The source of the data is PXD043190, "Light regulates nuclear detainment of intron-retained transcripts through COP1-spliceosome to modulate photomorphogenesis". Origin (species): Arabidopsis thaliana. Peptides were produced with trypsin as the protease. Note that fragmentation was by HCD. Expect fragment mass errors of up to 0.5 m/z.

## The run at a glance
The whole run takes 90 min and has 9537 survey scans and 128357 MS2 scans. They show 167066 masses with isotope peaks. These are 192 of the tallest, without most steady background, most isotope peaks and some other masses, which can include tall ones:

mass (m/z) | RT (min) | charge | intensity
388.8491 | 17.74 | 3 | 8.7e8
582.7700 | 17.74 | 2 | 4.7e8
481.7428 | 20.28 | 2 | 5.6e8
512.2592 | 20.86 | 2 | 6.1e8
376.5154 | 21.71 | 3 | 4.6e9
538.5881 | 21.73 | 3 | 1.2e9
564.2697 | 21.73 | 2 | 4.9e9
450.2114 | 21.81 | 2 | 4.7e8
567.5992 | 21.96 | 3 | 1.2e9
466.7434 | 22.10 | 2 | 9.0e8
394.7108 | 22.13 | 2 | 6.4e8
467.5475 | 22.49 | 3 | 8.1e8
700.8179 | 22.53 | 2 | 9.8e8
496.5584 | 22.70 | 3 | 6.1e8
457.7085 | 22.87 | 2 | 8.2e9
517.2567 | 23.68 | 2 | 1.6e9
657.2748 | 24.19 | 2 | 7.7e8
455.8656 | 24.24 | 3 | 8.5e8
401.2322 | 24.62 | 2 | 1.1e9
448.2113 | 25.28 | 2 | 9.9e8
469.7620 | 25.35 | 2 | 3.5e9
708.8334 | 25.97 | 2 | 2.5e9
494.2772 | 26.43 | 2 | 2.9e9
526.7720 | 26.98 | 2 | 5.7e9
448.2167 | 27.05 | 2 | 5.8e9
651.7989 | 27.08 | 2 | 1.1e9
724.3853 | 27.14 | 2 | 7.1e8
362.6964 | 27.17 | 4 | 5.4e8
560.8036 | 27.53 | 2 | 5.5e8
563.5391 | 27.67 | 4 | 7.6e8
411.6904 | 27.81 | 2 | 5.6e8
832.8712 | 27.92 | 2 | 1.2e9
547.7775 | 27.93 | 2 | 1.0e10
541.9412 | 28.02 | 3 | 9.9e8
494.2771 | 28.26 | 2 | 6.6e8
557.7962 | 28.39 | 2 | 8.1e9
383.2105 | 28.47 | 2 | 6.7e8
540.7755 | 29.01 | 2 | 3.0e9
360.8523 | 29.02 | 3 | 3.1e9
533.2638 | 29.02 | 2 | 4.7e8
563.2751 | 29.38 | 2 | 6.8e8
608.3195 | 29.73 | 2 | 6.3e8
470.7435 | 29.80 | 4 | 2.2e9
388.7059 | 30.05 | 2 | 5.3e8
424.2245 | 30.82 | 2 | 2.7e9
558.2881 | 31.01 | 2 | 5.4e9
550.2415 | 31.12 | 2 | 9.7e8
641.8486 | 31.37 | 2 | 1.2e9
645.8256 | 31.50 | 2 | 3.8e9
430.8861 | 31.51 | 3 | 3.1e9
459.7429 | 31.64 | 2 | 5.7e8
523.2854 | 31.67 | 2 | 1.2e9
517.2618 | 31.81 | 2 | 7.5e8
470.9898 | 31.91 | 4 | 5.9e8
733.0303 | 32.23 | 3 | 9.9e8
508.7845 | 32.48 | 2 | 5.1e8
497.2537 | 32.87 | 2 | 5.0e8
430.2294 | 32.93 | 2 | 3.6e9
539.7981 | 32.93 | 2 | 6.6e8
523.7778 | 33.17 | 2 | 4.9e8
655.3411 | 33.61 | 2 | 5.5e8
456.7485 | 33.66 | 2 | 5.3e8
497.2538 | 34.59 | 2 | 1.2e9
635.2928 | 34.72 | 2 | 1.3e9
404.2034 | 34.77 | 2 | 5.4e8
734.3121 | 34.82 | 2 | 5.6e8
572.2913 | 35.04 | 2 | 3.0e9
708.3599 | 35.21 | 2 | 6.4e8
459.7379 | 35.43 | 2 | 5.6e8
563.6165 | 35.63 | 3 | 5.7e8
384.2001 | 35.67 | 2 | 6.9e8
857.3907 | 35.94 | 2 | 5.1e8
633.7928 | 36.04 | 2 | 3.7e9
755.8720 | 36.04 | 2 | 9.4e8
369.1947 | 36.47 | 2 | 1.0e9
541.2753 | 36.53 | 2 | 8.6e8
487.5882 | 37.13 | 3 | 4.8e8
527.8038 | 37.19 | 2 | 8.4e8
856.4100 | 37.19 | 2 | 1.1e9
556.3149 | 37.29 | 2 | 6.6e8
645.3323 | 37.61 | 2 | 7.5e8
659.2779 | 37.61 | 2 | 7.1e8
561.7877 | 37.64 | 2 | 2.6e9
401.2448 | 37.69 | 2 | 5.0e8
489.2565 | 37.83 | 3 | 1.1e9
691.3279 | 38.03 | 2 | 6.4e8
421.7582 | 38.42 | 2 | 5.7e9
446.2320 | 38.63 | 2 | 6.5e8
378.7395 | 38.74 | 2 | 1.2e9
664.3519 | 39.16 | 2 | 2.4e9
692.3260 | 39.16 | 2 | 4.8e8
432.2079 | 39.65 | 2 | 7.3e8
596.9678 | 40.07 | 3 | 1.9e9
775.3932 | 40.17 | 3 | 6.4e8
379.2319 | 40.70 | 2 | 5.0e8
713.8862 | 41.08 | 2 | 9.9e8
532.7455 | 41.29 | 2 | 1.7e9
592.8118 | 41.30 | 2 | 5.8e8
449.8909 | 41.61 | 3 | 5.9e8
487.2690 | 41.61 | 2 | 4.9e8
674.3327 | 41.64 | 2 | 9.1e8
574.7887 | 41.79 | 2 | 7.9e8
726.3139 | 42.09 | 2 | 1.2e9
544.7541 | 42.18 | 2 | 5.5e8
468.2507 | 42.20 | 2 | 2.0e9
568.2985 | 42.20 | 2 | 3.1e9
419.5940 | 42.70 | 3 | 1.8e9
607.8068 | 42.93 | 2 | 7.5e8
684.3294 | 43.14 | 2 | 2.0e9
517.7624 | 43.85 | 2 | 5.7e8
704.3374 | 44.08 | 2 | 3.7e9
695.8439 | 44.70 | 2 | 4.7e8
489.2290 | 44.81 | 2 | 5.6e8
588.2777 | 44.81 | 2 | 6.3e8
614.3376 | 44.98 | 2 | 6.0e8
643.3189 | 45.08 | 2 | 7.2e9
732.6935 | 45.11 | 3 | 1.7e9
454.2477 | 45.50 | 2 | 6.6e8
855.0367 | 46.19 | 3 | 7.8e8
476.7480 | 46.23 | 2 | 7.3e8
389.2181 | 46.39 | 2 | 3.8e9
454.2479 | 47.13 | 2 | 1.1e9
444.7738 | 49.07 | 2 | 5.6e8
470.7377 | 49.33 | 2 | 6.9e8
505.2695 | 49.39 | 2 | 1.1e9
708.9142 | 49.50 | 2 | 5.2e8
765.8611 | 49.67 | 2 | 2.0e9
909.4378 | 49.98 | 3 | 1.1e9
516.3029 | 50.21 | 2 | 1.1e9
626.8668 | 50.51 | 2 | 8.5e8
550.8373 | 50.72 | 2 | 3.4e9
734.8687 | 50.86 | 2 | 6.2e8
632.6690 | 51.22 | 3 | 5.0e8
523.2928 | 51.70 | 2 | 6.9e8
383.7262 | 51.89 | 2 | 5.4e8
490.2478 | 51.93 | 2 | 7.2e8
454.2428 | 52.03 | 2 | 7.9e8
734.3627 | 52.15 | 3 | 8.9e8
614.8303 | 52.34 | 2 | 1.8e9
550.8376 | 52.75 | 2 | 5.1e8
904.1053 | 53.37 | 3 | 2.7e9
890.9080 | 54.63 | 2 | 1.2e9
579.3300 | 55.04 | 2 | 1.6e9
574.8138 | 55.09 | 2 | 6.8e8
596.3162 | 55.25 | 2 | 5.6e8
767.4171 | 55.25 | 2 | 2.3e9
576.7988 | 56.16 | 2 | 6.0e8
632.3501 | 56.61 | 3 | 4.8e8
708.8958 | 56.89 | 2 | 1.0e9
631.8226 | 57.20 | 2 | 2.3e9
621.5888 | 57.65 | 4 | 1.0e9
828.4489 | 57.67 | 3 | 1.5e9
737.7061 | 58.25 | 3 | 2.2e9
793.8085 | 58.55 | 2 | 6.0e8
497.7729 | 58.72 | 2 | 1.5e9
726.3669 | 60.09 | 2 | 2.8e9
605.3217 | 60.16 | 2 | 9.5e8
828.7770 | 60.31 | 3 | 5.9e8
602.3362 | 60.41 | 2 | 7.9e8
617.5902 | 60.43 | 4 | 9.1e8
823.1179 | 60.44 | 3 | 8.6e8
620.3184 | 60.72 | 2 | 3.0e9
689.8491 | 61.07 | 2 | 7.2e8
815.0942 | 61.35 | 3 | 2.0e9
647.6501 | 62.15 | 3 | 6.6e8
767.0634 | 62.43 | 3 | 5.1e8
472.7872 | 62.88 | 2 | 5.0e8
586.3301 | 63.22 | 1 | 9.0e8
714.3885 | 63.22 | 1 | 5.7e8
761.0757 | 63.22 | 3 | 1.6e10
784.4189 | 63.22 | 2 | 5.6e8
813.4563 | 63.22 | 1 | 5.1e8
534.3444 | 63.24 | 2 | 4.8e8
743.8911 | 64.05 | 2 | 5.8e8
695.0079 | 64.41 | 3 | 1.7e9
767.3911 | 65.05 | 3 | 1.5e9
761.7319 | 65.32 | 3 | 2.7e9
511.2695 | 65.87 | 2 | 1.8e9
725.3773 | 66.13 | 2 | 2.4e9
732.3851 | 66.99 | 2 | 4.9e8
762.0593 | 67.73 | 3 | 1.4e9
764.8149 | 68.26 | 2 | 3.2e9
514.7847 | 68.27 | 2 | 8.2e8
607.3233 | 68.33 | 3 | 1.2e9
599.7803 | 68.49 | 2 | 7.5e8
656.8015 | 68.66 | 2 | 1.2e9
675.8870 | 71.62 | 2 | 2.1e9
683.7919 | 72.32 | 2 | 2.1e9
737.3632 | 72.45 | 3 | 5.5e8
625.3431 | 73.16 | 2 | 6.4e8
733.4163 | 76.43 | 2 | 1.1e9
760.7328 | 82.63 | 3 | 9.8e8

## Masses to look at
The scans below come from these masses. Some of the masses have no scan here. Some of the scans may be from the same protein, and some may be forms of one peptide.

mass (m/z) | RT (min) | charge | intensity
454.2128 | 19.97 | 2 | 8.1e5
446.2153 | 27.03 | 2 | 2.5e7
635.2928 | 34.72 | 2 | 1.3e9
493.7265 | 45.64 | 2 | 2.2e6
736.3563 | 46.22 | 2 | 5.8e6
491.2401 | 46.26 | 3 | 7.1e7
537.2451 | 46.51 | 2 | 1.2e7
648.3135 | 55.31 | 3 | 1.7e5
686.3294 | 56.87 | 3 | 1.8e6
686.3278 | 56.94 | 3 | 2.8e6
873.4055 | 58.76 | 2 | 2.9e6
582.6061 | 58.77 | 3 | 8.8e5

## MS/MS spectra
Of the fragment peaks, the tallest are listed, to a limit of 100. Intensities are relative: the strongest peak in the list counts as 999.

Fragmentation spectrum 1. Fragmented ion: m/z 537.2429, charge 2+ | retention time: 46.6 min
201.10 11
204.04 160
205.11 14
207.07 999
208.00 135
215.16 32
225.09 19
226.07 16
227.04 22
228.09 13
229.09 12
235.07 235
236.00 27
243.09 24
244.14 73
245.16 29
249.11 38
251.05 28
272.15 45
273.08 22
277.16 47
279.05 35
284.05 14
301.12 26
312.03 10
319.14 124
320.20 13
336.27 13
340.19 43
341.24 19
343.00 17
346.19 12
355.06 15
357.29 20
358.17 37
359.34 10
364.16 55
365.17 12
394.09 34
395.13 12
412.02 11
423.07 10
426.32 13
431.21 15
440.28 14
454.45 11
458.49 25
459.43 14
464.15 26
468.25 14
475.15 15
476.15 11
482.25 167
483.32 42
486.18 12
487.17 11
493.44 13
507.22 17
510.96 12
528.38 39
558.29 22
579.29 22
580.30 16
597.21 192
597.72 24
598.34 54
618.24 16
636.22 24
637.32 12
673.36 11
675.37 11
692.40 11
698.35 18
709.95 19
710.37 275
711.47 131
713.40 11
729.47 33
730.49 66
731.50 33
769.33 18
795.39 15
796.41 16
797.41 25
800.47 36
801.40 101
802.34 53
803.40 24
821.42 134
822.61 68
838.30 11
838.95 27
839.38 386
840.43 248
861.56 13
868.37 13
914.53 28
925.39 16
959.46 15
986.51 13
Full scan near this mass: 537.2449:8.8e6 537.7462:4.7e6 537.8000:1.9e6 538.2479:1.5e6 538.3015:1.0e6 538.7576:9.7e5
Peak identities:
ion	m/z
y2	204.04
y3	319.14
y4	482.25
y5	597.21
y6	710.37
y7	839.38
b2	235.07
b3	364.16
y3-H2O	301.12
y4-H2O	464.15
y5-H2O	579.29
y7-H2O	821.42
a2	207.07
prec-H2O²⁺	528.38
b3 isotope	365.17
y4 isotope	483.32
y6 isotope	711.47
y7-H2O isotope	822.61
y7 isotope	840.43
Possible peptides:
1. SFELDYDGK: 99%
From: Pre-mRNA-splicing factor SLU7-B (SMP2, O23174) (or a close relative)

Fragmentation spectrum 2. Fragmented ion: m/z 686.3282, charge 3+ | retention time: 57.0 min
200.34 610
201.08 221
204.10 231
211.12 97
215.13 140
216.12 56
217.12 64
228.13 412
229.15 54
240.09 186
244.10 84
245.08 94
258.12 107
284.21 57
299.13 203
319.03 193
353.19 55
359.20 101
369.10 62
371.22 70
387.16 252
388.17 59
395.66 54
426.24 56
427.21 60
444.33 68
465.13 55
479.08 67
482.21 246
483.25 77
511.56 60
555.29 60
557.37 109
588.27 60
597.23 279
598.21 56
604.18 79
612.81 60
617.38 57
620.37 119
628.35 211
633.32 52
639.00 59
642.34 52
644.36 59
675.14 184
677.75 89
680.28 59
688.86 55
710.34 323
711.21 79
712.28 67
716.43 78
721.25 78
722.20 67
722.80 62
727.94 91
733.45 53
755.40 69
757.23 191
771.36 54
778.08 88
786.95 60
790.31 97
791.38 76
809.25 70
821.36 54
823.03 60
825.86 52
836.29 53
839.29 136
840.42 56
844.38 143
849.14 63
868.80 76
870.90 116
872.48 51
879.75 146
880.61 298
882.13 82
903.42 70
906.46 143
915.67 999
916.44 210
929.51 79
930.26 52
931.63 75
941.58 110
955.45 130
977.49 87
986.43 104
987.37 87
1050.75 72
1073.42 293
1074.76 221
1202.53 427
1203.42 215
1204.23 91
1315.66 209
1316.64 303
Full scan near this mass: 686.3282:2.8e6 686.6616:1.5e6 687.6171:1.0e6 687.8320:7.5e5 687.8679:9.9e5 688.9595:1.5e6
Against scan 1, this peptide measures about 983.49 Da heavier. Recurring here: scan 1's y2, y3, y4, y5, y6 and y7.
Peak identities:
ion	m/z
y2	204.10
y3	319.03
y4	482.21
y5	597.23
y6	710.34
y7	839.29
y8	986.43
y9	1073.42
y10	1202.53
y11	1315.66
y13²⁺	786.95
y14²⁺	844.38
y15²⁺	879.75
y16²⁺	915.67
b2	228.13
b3	299.13
y4-NH3	465.13
y7-H2O	821.36
y13-H2O²⁺	778.08
y15-H2O²⁺	870.90
y16-H2O²⁺	906.46
b2-NH3	211.12
b4-NH3	353.19
y4 isotope	483.25
y5 isotope	598.21
y6 isotope	711.21
y7 isotope	840.42
y10 isotope	1203.42
Possible peptides:
1. NIAADEKIESFELDYDGK: 99%
From: Pre-mRNA-splicing factor SLU7-B (SMP2, O23174)

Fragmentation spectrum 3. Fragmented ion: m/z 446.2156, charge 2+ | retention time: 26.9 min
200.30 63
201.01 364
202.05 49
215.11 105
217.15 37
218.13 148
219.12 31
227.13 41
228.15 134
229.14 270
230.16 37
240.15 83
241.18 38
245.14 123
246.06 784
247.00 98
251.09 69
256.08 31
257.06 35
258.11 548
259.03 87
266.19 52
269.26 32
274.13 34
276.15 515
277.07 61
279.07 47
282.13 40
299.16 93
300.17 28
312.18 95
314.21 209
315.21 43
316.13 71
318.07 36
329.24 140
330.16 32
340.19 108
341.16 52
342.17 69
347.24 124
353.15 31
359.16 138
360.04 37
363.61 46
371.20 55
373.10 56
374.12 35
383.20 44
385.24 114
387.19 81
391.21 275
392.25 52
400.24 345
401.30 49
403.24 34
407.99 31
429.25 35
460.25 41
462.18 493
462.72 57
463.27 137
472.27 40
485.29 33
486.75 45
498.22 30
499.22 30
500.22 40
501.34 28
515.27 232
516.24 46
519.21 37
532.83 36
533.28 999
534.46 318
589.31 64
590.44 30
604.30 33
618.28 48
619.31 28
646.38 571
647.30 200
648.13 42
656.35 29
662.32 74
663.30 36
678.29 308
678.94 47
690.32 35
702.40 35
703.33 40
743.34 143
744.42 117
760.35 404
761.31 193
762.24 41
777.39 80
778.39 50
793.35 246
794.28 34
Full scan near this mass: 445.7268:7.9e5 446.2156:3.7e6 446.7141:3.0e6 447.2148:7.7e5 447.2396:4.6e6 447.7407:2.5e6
Peak identities:
ion	m/z
y2	276.15
y3	391.21
y4	462.18
y5	533.28
y6	646.38
y7	760.35
b2	246.06
b3	359.16
y5-H2O	515.27
y7-NH3	743.34
b2-H2O	228.15
b2-NH3	229.14
b3-NH3	342.17
a2	218.13
y2-H2O or y5-H2O²⁺	258.11
b3 isotope	360.04
y3 isotope	392.25
y5 isotope	534.46
y6 isotope	647.30
y7 isotope	761.31
Possible peptides:
1. MNIAADEK: 99%
From: Pre-mRNA-splicing factor SLU7-B (SMP2, O23174)

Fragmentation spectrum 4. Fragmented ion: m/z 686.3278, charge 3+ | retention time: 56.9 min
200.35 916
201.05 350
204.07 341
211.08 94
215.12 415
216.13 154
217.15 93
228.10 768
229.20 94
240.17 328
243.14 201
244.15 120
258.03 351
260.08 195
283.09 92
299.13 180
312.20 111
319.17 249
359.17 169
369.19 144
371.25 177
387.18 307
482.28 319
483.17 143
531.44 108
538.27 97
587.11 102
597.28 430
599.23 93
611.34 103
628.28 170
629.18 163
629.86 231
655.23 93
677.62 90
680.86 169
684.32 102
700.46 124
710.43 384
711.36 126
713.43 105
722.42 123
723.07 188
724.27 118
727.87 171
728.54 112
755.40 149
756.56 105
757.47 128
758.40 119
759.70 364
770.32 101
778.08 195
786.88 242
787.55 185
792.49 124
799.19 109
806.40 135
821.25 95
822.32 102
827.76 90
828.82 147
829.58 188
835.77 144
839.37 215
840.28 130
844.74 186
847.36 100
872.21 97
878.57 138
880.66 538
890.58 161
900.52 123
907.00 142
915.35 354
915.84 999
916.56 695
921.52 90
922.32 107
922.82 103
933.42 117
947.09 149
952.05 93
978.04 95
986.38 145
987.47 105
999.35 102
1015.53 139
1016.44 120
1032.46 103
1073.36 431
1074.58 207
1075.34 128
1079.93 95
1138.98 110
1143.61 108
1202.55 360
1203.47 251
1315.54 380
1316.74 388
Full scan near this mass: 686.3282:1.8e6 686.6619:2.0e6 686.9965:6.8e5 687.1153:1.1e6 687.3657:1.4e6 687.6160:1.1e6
Same precursor as scan 2 and at about the same time. Shared peaks include that scan's y6, y7, y8, y9, y10, y11, y13²⁺ and y16²⁺.
Peak identities:
ion	m/z
y2	204.07
y3	319.17
y4	482.28
y5	597.28
y6	710.43
y7	839.37
y8	986.38
y9	1073.36
y10	1202.55
y11	1315.54
y13²⁺	786.88
y16²⁺	915.84
b2	228.10
b3	299.13
y7-NH3	822.32
b2-NH3	211.08
b17-H2O²⁺	947.09
y6 isotope	711.36
y7 isotope	840.28
y8 isotope	987.47
y10 isotope	1203.47
y11 isotope	1316.74
Possible peptides:
1. NIAADEKIESFELDYDGK: 99%
From: Pre-mRNA-splicing factor SLU7-B (SMP2, O23174)

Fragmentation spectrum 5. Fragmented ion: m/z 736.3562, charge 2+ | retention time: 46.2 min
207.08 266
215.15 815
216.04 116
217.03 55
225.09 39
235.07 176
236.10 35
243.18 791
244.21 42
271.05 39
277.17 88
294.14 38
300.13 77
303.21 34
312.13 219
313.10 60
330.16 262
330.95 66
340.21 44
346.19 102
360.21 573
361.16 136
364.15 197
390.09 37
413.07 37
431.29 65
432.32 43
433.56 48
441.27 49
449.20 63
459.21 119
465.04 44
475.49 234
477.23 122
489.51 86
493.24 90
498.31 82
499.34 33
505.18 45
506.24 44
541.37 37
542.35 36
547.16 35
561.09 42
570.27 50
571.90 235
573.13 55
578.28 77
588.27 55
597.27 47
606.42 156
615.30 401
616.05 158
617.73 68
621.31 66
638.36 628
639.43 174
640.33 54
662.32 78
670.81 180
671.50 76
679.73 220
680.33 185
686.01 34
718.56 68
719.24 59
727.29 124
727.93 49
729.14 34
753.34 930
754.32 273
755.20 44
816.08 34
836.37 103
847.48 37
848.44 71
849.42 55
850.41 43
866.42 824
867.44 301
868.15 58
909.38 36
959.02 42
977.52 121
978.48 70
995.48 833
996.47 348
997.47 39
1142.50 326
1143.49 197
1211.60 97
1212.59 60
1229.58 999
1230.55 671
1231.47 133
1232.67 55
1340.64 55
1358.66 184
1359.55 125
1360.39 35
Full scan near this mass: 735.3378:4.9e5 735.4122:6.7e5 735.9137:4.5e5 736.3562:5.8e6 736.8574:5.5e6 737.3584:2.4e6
Peak identities:
ion	m/z
y2	303.21
y3	360.21
y5	638.36
y6	753.34
y7	866.42
y8	995.48
y8²⁺	498.31
y9	1142.50
y9²⁺	571.90
y10	1229.58
y10²⁺	615.30
y11	1358.66
y11²⁺	679.73
b2	243.18
b3	330.16
b4	477.23
b8	997.47
y5-NH3	621.31
y7-H2O	848.44
y8-H2O	977.52
y10-H2O	1211.60
y11-H2O	1340.64
y11-H2O²⁺	670.81
b2-H2O	225.09
b3-H2O	312.13
b4-H2O	459.21
b5-H2O	588.27
a2	215.15
a4	449.20
a5	578.28
b5 or y10-H2O²⁺	606.42
prec-H2O²⁺	727.29
y3 isotope	361.16
y5 isotope	639.43
y6 isotope	754.32
y7 isotope	867.44
y8 isotope	996.47
y9 isotope	1143.49
y10 isotope	1230.55
y11 isotope	1359.55
Possible peptides:
1. IESFELDYDGKR: 99%
From: Pre-mRNA-splicing factor SLU7-B (SMP2, O23174) (or a close relative)

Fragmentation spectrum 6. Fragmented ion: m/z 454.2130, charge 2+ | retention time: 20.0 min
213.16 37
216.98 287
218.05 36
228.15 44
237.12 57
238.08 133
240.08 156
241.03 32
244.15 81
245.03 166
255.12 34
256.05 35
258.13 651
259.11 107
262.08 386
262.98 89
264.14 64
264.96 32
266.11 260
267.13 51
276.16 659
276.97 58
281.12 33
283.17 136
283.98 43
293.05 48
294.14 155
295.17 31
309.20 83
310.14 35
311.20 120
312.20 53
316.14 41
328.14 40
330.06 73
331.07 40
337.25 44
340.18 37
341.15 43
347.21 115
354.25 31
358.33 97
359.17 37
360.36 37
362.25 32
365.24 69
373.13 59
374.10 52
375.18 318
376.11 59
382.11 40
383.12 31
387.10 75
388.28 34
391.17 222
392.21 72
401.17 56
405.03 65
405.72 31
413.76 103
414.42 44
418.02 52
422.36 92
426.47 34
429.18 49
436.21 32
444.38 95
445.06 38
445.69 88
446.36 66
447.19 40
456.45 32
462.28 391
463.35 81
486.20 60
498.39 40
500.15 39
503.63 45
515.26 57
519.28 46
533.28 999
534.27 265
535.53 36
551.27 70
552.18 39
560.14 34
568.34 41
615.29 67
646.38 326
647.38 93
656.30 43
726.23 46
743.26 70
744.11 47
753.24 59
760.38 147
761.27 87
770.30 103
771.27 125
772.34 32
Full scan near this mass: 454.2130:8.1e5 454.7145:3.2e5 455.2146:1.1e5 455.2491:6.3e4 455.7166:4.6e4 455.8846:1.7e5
Compared with scan 3, this peptide measures about 15.99 Da heavier. Recurring here: that scan's y2, y3, y4, y5, y6 and y7. Shifted by that mass: scan 3's b2 to 262.08, b3 to 375.18.
Peak identities:
ion	m/z
y2	276.16
y3	391.17
y4	462.28
y5	533.28
y6	646.38
y7	760.38
b2	262.08
b3	375.18
y3-H2O	373.13
y5-H2O	515.26
b2-H2O	244.15
b2-NH3	245.03
b4-NH3	429.18
b6-NH3	615.29
b7-H2O	743.26
a3	347.21
y2-H2O or y5-H2O²⁺	258.13
b3 isotope	376.11
y3 isotope	392.21
y4 isotope	463.35
y5 isotope	534.27
y6 isotope	647.38
Possible peptides:
1. M[Oxidation]NIAADEK: 99%
From: Pre-mRNA-splicing factor SLU7-B (SMP2, O23174)

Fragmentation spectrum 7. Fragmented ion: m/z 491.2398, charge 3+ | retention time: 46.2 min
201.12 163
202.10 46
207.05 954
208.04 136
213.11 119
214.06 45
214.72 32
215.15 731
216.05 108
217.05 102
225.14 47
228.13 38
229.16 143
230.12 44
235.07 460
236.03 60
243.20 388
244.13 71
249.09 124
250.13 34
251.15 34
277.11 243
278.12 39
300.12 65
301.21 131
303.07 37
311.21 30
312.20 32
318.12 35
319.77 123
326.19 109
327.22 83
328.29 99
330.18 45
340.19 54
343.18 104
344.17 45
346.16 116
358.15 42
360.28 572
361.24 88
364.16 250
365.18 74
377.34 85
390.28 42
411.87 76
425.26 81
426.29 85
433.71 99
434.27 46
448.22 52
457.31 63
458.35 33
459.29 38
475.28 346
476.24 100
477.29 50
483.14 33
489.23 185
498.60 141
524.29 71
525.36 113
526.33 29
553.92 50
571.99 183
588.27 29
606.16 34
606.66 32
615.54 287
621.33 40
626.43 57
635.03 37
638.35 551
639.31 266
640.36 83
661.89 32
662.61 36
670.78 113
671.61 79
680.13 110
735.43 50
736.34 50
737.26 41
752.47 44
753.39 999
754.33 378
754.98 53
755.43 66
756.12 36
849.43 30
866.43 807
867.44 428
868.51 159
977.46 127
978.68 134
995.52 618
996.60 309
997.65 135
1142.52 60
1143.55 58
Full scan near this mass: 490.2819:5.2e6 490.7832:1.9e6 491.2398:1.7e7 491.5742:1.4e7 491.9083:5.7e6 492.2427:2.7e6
Same neutral mass as scan 5, in a different charge state and at about the same time. Shared peaks include that scan's y6, y7, y8, y8²⁺, y9, y9²⁺, y10²⁺ and y11²⁺.
Peak identities:
ion	m/z
y3	360.28
y4	475.28
y5	638.35
y5²⁺	319.77
y6	753.39
y6²⁺	377.34
y7	866.43
y7²⁺	433.71
y8	995.52
y8²⁺	498.60
y9	1142.52
y9²⁺	571.99
y10²⁺	615.54
y11²⁺	680.13
b2	243.20
b3	330.18
y4-H2O	457.31
y5-NH3	621.33
y8-H2O	977.46
y8-H2O²⁺	489.23
b2-H2O	225.14
b3-H2O	312.20
b4-H2O	459.29
b5-H2O	588.27
a2	215.15
y3 isotope	361.24
y4 isotope	476.24
y5 isotope	639.31
y6 isotope	754.33
y7 isotope	867.44
y8 isotope	996.60
Possible peptides:
1. IESFELDYDGKR: 99%
From: Pre-mRNA-splicing factor SLU7-B (SMP2, O23174) (or a close relative)

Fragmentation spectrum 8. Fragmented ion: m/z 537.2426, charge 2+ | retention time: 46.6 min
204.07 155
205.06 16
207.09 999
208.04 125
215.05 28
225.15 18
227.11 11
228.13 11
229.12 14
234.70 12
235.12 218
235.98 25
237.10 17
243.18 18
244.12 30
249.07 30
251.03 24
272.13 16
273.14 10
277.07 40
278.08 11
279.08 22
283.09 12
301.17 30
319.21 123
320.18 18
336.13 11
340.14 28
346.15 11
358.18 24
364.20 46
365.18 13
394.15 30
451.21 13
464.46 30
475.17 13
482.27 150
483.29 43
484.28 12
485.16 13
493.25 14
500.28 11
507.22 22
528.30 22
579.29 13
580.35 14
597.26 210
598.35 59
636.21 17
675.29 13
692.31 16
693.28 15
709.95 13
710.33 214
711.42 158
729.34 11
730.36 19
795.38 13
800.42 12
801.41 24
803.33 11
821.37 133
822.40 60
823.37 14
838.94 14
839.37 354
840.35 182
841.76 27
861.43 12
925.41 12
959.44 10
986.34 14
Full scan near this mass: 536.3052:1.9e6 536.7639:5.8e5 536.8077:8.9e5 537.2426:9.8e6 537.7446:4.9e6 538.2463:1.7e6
The same precursor as scan 1 and at about the same time. Shared peaks include scan 1's b2, b3, y2, y3, y4, y5, y6 and y7.
Peak identities:
ion	m/z
y2	204.07
y3	319.21
y4	482.27
y5	597.26
y6	710.33
y7	839.37
b2	235.12
b3	364.20
y3-H2O	301.17
y7-H2O	821.37
a2	207.09
prec-H2O²⁺	528.30
b3 isotope	365.18
y4 isotope	483.29
y5 isotope	598.35
y7 isotope	840.35
Possible peptides:
1. SFELDYDGK: 99%
From: Pre-mRNA-splicing factor SLU7-B (SMP2, O23174) (or a close relative)

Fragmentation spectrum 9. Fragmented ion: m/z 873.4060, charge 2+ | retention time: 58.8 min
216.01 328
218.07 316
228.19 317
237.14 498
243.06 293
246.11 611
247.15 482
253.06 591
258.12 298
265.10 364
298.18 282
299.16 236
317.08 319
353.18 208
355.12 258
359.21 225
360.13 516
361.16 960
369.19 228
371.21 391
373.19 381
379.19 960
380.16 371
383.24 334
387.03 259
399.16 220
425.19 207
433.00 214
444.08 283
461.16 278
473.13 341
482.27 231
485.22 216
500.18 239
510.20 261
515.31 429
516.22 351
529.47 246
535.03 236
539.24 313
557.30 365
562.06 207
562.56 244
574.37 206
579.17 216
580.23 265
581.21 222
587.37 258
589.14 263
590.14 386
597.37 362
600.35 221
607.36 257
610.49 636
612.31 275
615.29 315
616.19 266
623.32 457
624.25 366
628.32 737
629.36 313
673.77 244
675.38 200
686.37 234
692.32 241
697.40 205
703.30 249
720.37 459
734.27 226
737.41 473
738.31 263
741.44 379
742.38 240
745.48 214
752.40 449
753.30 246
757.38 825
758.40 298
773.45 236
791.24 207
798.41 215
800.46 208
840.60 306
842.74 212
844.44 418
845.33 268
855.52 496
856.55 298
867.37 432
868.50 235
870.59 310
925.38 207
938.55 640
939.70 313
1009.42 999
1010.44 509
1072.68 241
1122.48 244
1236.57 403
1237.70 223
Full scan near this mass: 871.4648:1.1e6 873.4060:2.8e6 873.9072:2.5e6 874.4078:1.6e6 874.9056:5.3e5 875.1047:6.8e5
Peak identities:
ion	m/z
y2	253.06
y5	623.32
y6	752.40
y7	867.37
y8	938.55
y9	1009.42
y10	1122.48
y11	1236.57
y13²⁺	741.44
b2	265.10
b3	379.19
b4	510.20
b6	737.41
b3-H2O	361.16
a2	237.14
a4	482.27
b6 isotope	738.31
y6 isotope	753.30
y7 isotope	868.50
y8 isotope	939.70
y9 isotope	1010.44
y11 isotope	1237.70
Possible peptides:
1. YTNMNIAADEKIESF: 99%
From: Pre-mRNA-splicing factor SLU7-B (SMP2, O23174)

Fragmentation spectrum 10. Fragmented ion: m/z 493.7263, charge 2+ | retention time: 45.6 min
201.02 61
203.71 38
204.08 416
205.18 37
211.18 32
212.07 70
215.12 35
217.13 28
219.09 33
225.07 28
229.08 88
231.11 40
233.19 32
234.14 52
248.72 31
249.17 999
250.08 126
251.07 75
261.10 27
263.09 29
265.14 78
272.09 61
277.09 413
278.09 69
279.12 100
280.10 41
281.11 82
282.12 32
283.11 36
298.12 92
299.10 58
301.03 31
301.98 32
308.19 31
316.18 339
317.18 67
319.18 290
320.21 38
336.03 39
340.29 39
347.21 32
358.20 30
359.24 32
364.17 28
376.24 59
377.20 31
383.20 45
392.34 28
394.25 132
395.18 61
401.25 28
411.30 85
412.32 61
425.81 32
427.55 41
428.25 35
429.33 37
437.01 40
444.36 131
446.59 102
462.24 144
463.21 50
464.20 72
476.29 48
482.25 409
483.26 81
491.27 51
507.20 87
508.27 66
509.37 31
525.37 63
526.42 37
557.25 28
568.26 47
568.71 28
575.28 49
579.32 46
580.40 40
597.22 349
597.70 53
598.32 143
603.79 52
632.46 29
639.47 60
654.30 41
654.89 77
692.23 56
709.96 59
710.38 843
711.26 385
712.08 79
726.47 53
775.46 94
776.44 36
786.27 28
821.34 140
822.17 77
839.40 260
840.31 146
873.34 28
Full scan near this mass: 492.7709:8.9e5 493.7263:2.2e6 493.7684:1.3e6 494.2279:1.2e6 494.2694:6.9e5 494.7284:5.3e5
Against scan 8, this peptide measures about 87.03 Da lighter. Shared peaks include that scan's y2, y3, y4, y5, y6 and y7. Shifted by that mass: that scan's b3 to 277.09 (b2 here).
Peak identities:
ion	m/z
y2	204.08
y3	319.18
y4	482.25
y5	597.22
y6	710.38
y7	839.40
b2	277.09
y4-H2O	464.20
y7-H2O	821.34
y7-H2O²⁺	411.30
a2	249.17
y4 isotope	483.26
y6 isotope	711.26
y7-H2O isotope	822.17
Possible peptides:
1. FELDYDGK: 99%
From: Pre-mRNA-splicing factor SLU7-B (SMP2, O23174) (or a close relative)

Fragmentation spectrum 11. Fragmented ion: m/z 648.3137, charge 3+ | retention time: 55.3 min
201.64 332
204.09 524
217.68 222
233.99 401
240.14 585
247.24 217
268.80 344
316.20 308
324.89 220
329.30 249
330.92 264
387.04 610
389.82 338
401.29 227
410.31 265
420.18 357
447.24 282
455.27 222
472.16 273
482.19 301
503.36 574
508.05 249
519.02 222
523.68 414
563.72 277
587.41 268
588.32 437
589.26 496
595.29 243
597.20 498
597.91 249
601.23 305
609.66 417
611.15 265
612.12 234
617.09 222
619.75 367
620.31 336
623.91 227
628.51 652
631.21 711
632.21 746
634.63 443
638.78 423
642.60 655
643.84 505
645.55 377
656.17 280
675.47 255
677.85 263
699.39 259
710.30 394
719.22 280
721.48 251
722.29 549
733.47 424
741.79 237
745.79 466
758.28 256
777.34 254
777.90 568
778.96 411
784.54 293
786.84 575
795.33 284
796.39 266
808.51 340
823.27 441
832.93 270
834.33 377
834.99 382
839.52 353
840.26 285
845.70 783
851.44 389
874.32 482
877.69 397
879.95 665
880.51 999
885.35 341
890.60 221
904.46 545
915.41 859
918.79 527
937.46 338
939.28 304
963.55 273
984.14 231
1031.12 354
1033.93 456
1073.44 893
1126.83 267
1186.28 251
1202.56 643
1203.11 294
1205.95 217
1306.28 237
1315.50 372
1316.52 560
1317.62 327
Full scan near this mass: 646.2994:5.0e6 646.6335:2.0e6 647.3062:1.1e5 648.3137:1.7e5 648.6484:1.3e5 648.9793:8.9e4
Against scan 4, the neutral mass is about 114.04 Da lighter. Shared peaks include scan 4's y4, y5, y6, y9, y10, y11, y13²⁺ and y16²⁺.
Peak identities:
ion	m/z
y2	204.09
y4	482.19
y5	597.20
y6	710.30
y9	1073.44
y10	1202.56
y11	1315.50
y12²⁺	722.29
y13²⁺	786.84
y15²⁺	879.95
y16²⁺	915.41
a5	472.16
prec-H2O³⁺	642.60
Possible peptides:
1. IAADEKIESFELDYDGK: 99%
From: Pre-mRNA-splicing factor SLU7-B (SMP2, O23174)

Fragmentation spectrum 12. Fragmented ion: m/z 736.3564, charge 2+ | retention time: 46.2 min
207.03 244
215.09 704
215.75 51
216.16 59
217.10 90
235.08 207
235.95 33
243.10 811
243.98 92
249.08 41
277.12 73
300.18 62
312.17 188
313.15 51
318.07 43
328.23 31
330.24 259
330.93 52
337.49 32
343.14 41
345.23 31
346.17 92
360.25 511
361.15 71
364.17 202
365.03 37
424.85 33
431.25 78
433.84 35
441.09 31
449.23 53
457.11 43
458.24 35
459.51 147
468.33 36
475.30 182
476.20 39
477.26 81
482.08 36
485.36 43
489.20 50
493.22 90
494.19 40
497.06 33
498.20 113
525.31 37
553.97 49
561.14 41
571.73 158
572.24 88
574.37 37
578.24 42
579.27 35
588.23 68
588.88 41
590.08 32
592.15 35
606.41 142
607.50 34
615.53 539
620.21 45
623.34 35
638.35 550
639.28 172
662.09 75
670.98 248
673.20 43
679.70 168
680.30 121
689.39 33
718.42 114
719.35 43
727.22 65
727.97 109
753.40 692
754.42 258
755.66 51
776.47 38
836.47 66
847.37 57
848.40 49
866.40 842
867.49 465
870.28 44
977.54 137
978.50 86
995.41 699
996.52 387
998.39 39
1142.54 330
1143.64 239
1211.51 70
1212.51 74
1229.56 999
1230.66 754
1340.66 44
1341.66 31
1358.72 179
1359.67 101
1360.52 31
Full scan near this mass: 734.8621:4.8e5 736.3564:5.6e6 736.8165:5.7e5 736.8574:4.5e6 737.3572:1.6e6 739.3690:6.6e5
The same precursor as scan 5 and at about the same time. Shared peaks include that scan's y8, y8²⁺, y9, y9²⁺, y10, y10²⁺, y11 and y11²⁺.
Peak identities:
ion	m/z
y3	360.25
y4	475.30
y5	638.35
y6	753.40
y7	866.40
y7²⁺	433.84
y8	995.41
y8²⁺	498.20
y9	1142.54
y9²⁺	571.73
y10	1229.56
y10²⁺	615.53
y11	1358.72
y11²⁺	679.70
b2	243.10
b3	330.24
b4	477.26
b6	719.35
y3-NH3	343.14
y8-H2O	977.54
y10-H2O	1211.51
y10-NH3	1212.51
y11-H2O	1340.66
y11-H2O²⁺	670.98
b3-H2O	312.17
b5-H2O	588.23
a2	215.09
a4	449.23
a5	578.24
b5 or y10-H2O²⁺	606.41
y3 isotope	361.15
y4 isotope	476.20
y5 isotope	639.28
y6 isotope	754.42
y7 isotope	867.49
y8 isotope	996.52
y9 isotope	1143.64
y10 isotope	1230.66
y11 isotope	1359.67
Possible peptides:
1. IESFELDYDGKR: 99%
From: Pre-mRNA-splicing factor SLU7-B (SMP2, O23174) (or a close relative)

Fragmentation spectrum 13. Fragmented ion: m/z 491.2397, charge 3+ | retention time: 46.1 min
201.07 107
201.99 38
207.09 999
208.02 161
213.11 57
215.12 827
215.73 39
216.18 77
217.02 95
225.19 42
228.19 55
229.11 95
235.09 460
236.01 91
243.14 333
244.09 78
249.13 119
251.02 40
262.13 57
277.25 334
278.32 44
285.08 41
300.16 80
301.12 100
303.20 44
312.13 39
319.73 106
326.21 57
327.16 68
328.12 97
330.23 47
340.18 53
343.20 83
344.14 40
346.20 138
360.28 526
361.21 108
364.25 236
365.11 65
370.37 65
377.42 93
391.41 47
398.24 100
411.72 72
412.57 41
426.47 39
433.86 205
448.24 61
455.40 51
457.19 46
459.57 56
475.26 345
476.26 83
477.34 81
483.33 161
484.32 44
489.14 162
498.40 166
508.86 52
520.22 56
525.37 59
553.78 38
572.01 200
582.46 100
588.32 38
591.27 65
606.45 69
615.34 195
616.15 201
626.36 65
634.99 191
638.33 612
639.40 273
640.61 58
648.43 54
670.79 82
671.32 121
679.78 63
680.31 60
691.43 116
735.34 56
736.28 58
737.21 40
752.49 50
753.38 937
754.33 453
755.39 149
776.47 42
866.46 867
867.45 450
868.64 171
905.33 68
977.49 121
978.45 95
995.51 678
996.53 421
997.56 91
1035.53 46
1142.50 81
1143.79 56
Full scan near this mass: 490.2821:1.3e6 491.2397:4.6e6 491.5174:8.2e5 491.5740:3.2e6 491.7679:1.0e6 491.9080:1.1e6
The same precursor as scan 7 and at about the same time. The peaks in common include scan 7's y7, y7²⁺, y8, y8²⁺, y9, y9²⁺, y10²⁺ and y11²⁺.
Peak identities:
ion	m/z
y2	303.20
y3	360.28
y4	475.26
y5	638.33
y5²⁺	319.73
y6	753.38
y6²⁺	377.42
y7	866.46
y7²⁺	433.86
y8	995.51
y8²⁺	498.40
y9	1142.50
y9²⁺	572.01
y10²⁺	615.34
y11²⁺	679.78
b2	243.14
b3	330.23
y3-NH3	343.20
y6-H2O	735.34
y8-H2O	977.49
y11-H2O²⁺	670.79
b2-H2O	225.19
b3-H2O	312.13
b5-H2O	588.32
a2	215.12
y3 isotope	361.21
y4 isotope	476.26
y5 isotope	639.40
y6 isotope	754.33
y7 isotope	867.45
y8-H2O isotope	978.45
y8 isotope	996.53
Possible peptides:
1. IESFELDYDGKR: 99%
From: Pre-mRNA-splicing factor SLU7-B (SMP2, O23174) (or a close relative)

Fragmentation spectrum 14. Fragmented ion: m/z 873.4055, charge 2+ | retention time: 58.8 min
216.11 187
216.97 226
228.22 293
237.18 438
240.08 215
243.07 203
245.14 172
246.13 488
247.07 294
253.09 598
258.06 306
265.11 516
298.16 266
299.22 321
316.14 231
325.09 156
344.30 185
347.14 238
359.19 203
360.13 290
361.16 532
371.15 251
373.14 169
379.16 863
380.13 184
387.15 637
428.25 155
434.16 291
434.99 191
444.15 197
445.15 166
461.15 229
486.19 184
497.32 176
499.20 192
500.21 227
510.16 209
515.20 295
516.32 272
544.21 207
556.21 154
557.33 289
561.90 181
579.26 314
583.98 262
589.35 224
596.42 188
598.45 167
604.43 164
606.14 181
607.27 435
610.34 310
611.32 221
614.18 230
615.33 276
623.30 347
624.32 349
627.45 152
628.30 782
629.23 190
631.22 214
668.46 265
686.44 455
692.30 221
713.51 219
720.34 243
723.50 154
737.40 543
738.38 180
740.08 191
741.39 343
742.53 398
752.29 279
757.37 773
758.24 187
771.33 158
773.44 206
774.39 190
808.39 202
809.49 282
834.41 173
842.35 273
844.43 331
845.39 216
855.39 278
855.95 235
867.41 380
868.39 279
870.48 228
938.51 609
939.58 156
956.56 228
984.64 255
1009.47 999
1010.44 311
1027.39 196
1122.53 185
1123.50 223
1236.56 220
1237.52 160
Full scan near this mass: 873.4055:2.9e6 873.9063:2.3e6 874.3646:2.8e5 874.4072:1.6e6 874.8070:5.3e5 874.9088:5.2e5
The same precursor as scan 9 and at about the same time. Recurring here: that scan's y5, y6, y7, y8, y9, y10, y11 and y13²⁺.
Peak identities:
ion	m/z
y2	253.09
y5	623.30
y6	752.29
y7	867.41
y7²⁺	434.16
y8	938.51
y9	1009.47
y10	1122.53
y10²⁺	561.90
y11	1236.56
y13²⁺	741.39
b2	265.11
b3	379.16
b4	510.16
b5	624.32
b6	737.40
b7	808.39
b10	1123.50
b3-H2O	361.16
b5-H2O	606.14
b5-NH3	607.27
b6-NH3	720.34
a2	237.18
b3 isotope	380.13
b6 isotope	738.38
y8 isotope	939.58
y9 isotope	1010.44
y11 isotope	1237.52
Possible peptides:
1. YTNMNIAADEKIESF: 99%
From: Pre-mRNA-splicing factor SLU7-B (SMP2, O23174)

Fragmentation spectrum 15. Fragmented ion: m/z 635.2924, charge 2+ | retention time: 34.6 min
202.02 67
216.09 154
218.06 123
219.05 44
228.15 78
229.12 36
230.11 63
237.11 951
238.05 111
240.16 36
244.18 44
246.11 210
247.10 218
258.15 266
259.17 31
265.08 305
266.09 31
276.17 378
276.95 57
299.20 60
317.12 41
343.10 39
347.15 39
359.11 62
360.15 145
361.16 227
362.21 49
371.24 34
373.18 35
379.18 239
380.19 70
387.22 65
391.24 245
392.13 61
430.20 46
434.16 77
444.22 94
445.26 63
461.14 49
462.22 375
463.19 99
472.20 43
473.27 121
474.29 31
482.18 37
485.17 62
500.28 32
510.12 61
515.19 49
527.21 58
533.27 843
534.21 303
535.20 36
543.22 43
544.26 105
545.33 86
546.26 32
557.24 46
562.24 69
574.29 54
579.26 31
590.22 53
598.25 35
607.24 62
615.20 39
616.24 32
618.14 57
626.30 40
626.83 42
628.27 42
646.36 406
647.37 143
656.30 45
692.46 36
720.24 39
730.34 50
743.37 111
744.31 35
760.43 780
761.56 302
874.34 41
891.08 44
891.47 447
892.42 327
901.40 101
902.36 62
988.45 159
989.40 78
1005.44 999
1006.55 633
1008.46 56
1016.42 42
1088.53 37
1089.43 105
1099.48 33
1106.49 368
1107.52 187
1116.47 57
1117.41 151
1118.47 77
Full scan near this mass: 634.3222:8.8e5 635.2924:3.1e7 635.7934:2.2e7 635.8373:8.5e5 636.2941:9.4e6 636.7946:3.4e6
Against scan 3, this peptide measures about 378.15 Da heavier. Recurring here: scan 3's y2, y3, y4, y5, y6 and y7.
Peak identities:
ion	m/z
y2	276.17
y3	391.24
y4	462.22
y5	533.27
y6	646.36
y7	760.43
y8	891.47
y9	1005.44
y10	1106.49
b2	265.08
b3	379.18
b4	510.12
y3-H2O	373.18
y4-H2O	444.22
y7-NH3	743.37
y9-NH3	988.45
y10-H2O	1088.53
y10-NH3	1089.43
b2-H2O	247.10
b3-H2O	361.16
b5-NH3	607.24
b6-NH3	720.24
a2	237.11
a4	482.18
y2-H2O or y5-H2O²⁺	258.15
b3 isotope	380.19
y3 isotope	392.13
y4 isotope	463.19
y5 isotope	534.21
y6 isotope	647.37
y7-NH3 isotope	744.31
y7 isotope	761.56
y8 isotope	892.42
y9-NH3 isotope	989.40
y9 isotope	1006.55
y10 isotope	1107.52
Possible peptides:
1. YTNMNIAADEK: 99%
From: Pre-mRNA-splicing factor SLU7-B (SMP2, O23174)

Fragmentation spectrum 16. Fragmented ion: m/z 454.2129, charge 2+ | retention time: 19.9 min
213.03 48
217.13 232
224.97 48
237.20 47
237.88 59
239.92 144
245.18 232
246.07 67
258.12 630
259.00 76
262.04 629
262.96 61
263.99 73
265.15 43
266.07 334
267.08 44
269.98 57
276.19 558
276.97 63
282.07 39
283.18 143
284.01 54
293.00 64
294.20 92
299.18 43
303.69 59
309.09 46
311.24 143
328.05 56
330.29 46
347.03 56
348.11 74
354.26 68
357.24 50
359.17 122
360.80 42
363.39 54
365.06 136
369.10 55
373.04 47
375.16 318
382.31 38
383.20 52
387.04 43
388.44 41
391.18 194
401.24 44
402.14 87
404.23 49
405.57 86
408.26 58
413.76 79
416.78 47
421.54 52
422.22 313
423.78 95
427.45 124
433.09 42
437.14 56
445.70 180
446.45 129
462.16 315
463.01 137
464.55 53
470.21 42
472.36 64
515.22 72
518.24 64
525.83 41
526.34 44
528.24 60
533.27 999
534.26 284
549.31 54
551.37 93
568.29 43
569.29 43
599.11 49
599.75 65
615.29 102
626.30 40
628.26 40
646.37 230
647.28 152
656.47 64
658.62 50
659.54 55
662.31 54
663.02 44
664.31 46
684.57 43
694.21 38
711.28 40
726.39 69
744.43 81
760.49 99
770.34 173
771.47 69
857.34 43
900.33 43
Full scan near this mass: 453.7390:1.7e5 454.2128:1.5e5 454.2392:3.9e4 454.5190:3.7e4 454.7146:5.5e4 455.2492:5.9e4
The same precursor as scan 6 and at about the same time. The peaks in common include that scan's b2, b3, y2, y3, y4, y5, y6 and y7.
Peak identities:
ion	m/z
y2	276.19
y3	391.18
y4	462.16
y5	533.27
y6	646.37
y7	760.49
b2	262.04
b3	375.16
y5-H2O	515.22
b2-NH3	245.18
b3-H2O	357.24
b6-NH3	615.29
y2-H2O or y5-H2O²⁺	258.12
y5 isotope	534.26
Possible peptides:
1. M[Oxidation]NIAADEK: 99%
From: Pre-mRNA-splicing factor SLU7-B (SMP2, O23174)

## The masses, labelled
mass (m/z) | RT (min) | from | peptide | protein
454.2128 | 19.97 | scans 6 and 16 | M[Oxidation]NIAADEK | SMP2
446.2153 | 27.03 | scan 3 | MNIAADEK | SMP2
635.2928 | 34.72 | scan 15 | YTNMNIAADEK | SMP2
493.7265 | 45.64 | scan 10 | FELDYDGK | SMP2 (or a close relative)
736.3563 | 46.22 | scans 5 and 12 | IESFELDYDGKR | SMP2 (or a close relative)
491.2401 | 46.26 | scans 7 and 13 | IESFELDYDGKR | SMP2 (or a close relative)
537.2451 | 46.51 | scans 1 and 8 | SFELDYDGK | SMP2 (or a close relative)
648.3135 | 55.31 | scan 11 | IAADEKIESFELDYDGK | SMP2
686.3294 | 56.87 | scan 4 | NIAADEKIESFELDYDGK | SMP2
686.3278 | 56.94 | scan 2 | NIAADEKIESFELDYDGK | SMP2
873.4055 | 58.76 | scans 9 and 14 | YTNMNIAADEKIESF | SMP2
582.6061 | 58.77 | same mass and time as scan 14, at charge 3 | YTNMNIAADEKIESF | SMP2

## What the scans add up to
- Scans 1, 2, 3, 4, 5, 6, 7, 8, 9, 10, 11, 12, 13, 14, 15 and 16: 8 peptides of Pre-mRNA-splicing factor SLU7-B (SMP2, O23174). These scans cover residues 120-142 of its 536 residues. 3 of the peptides could also come from a close relative.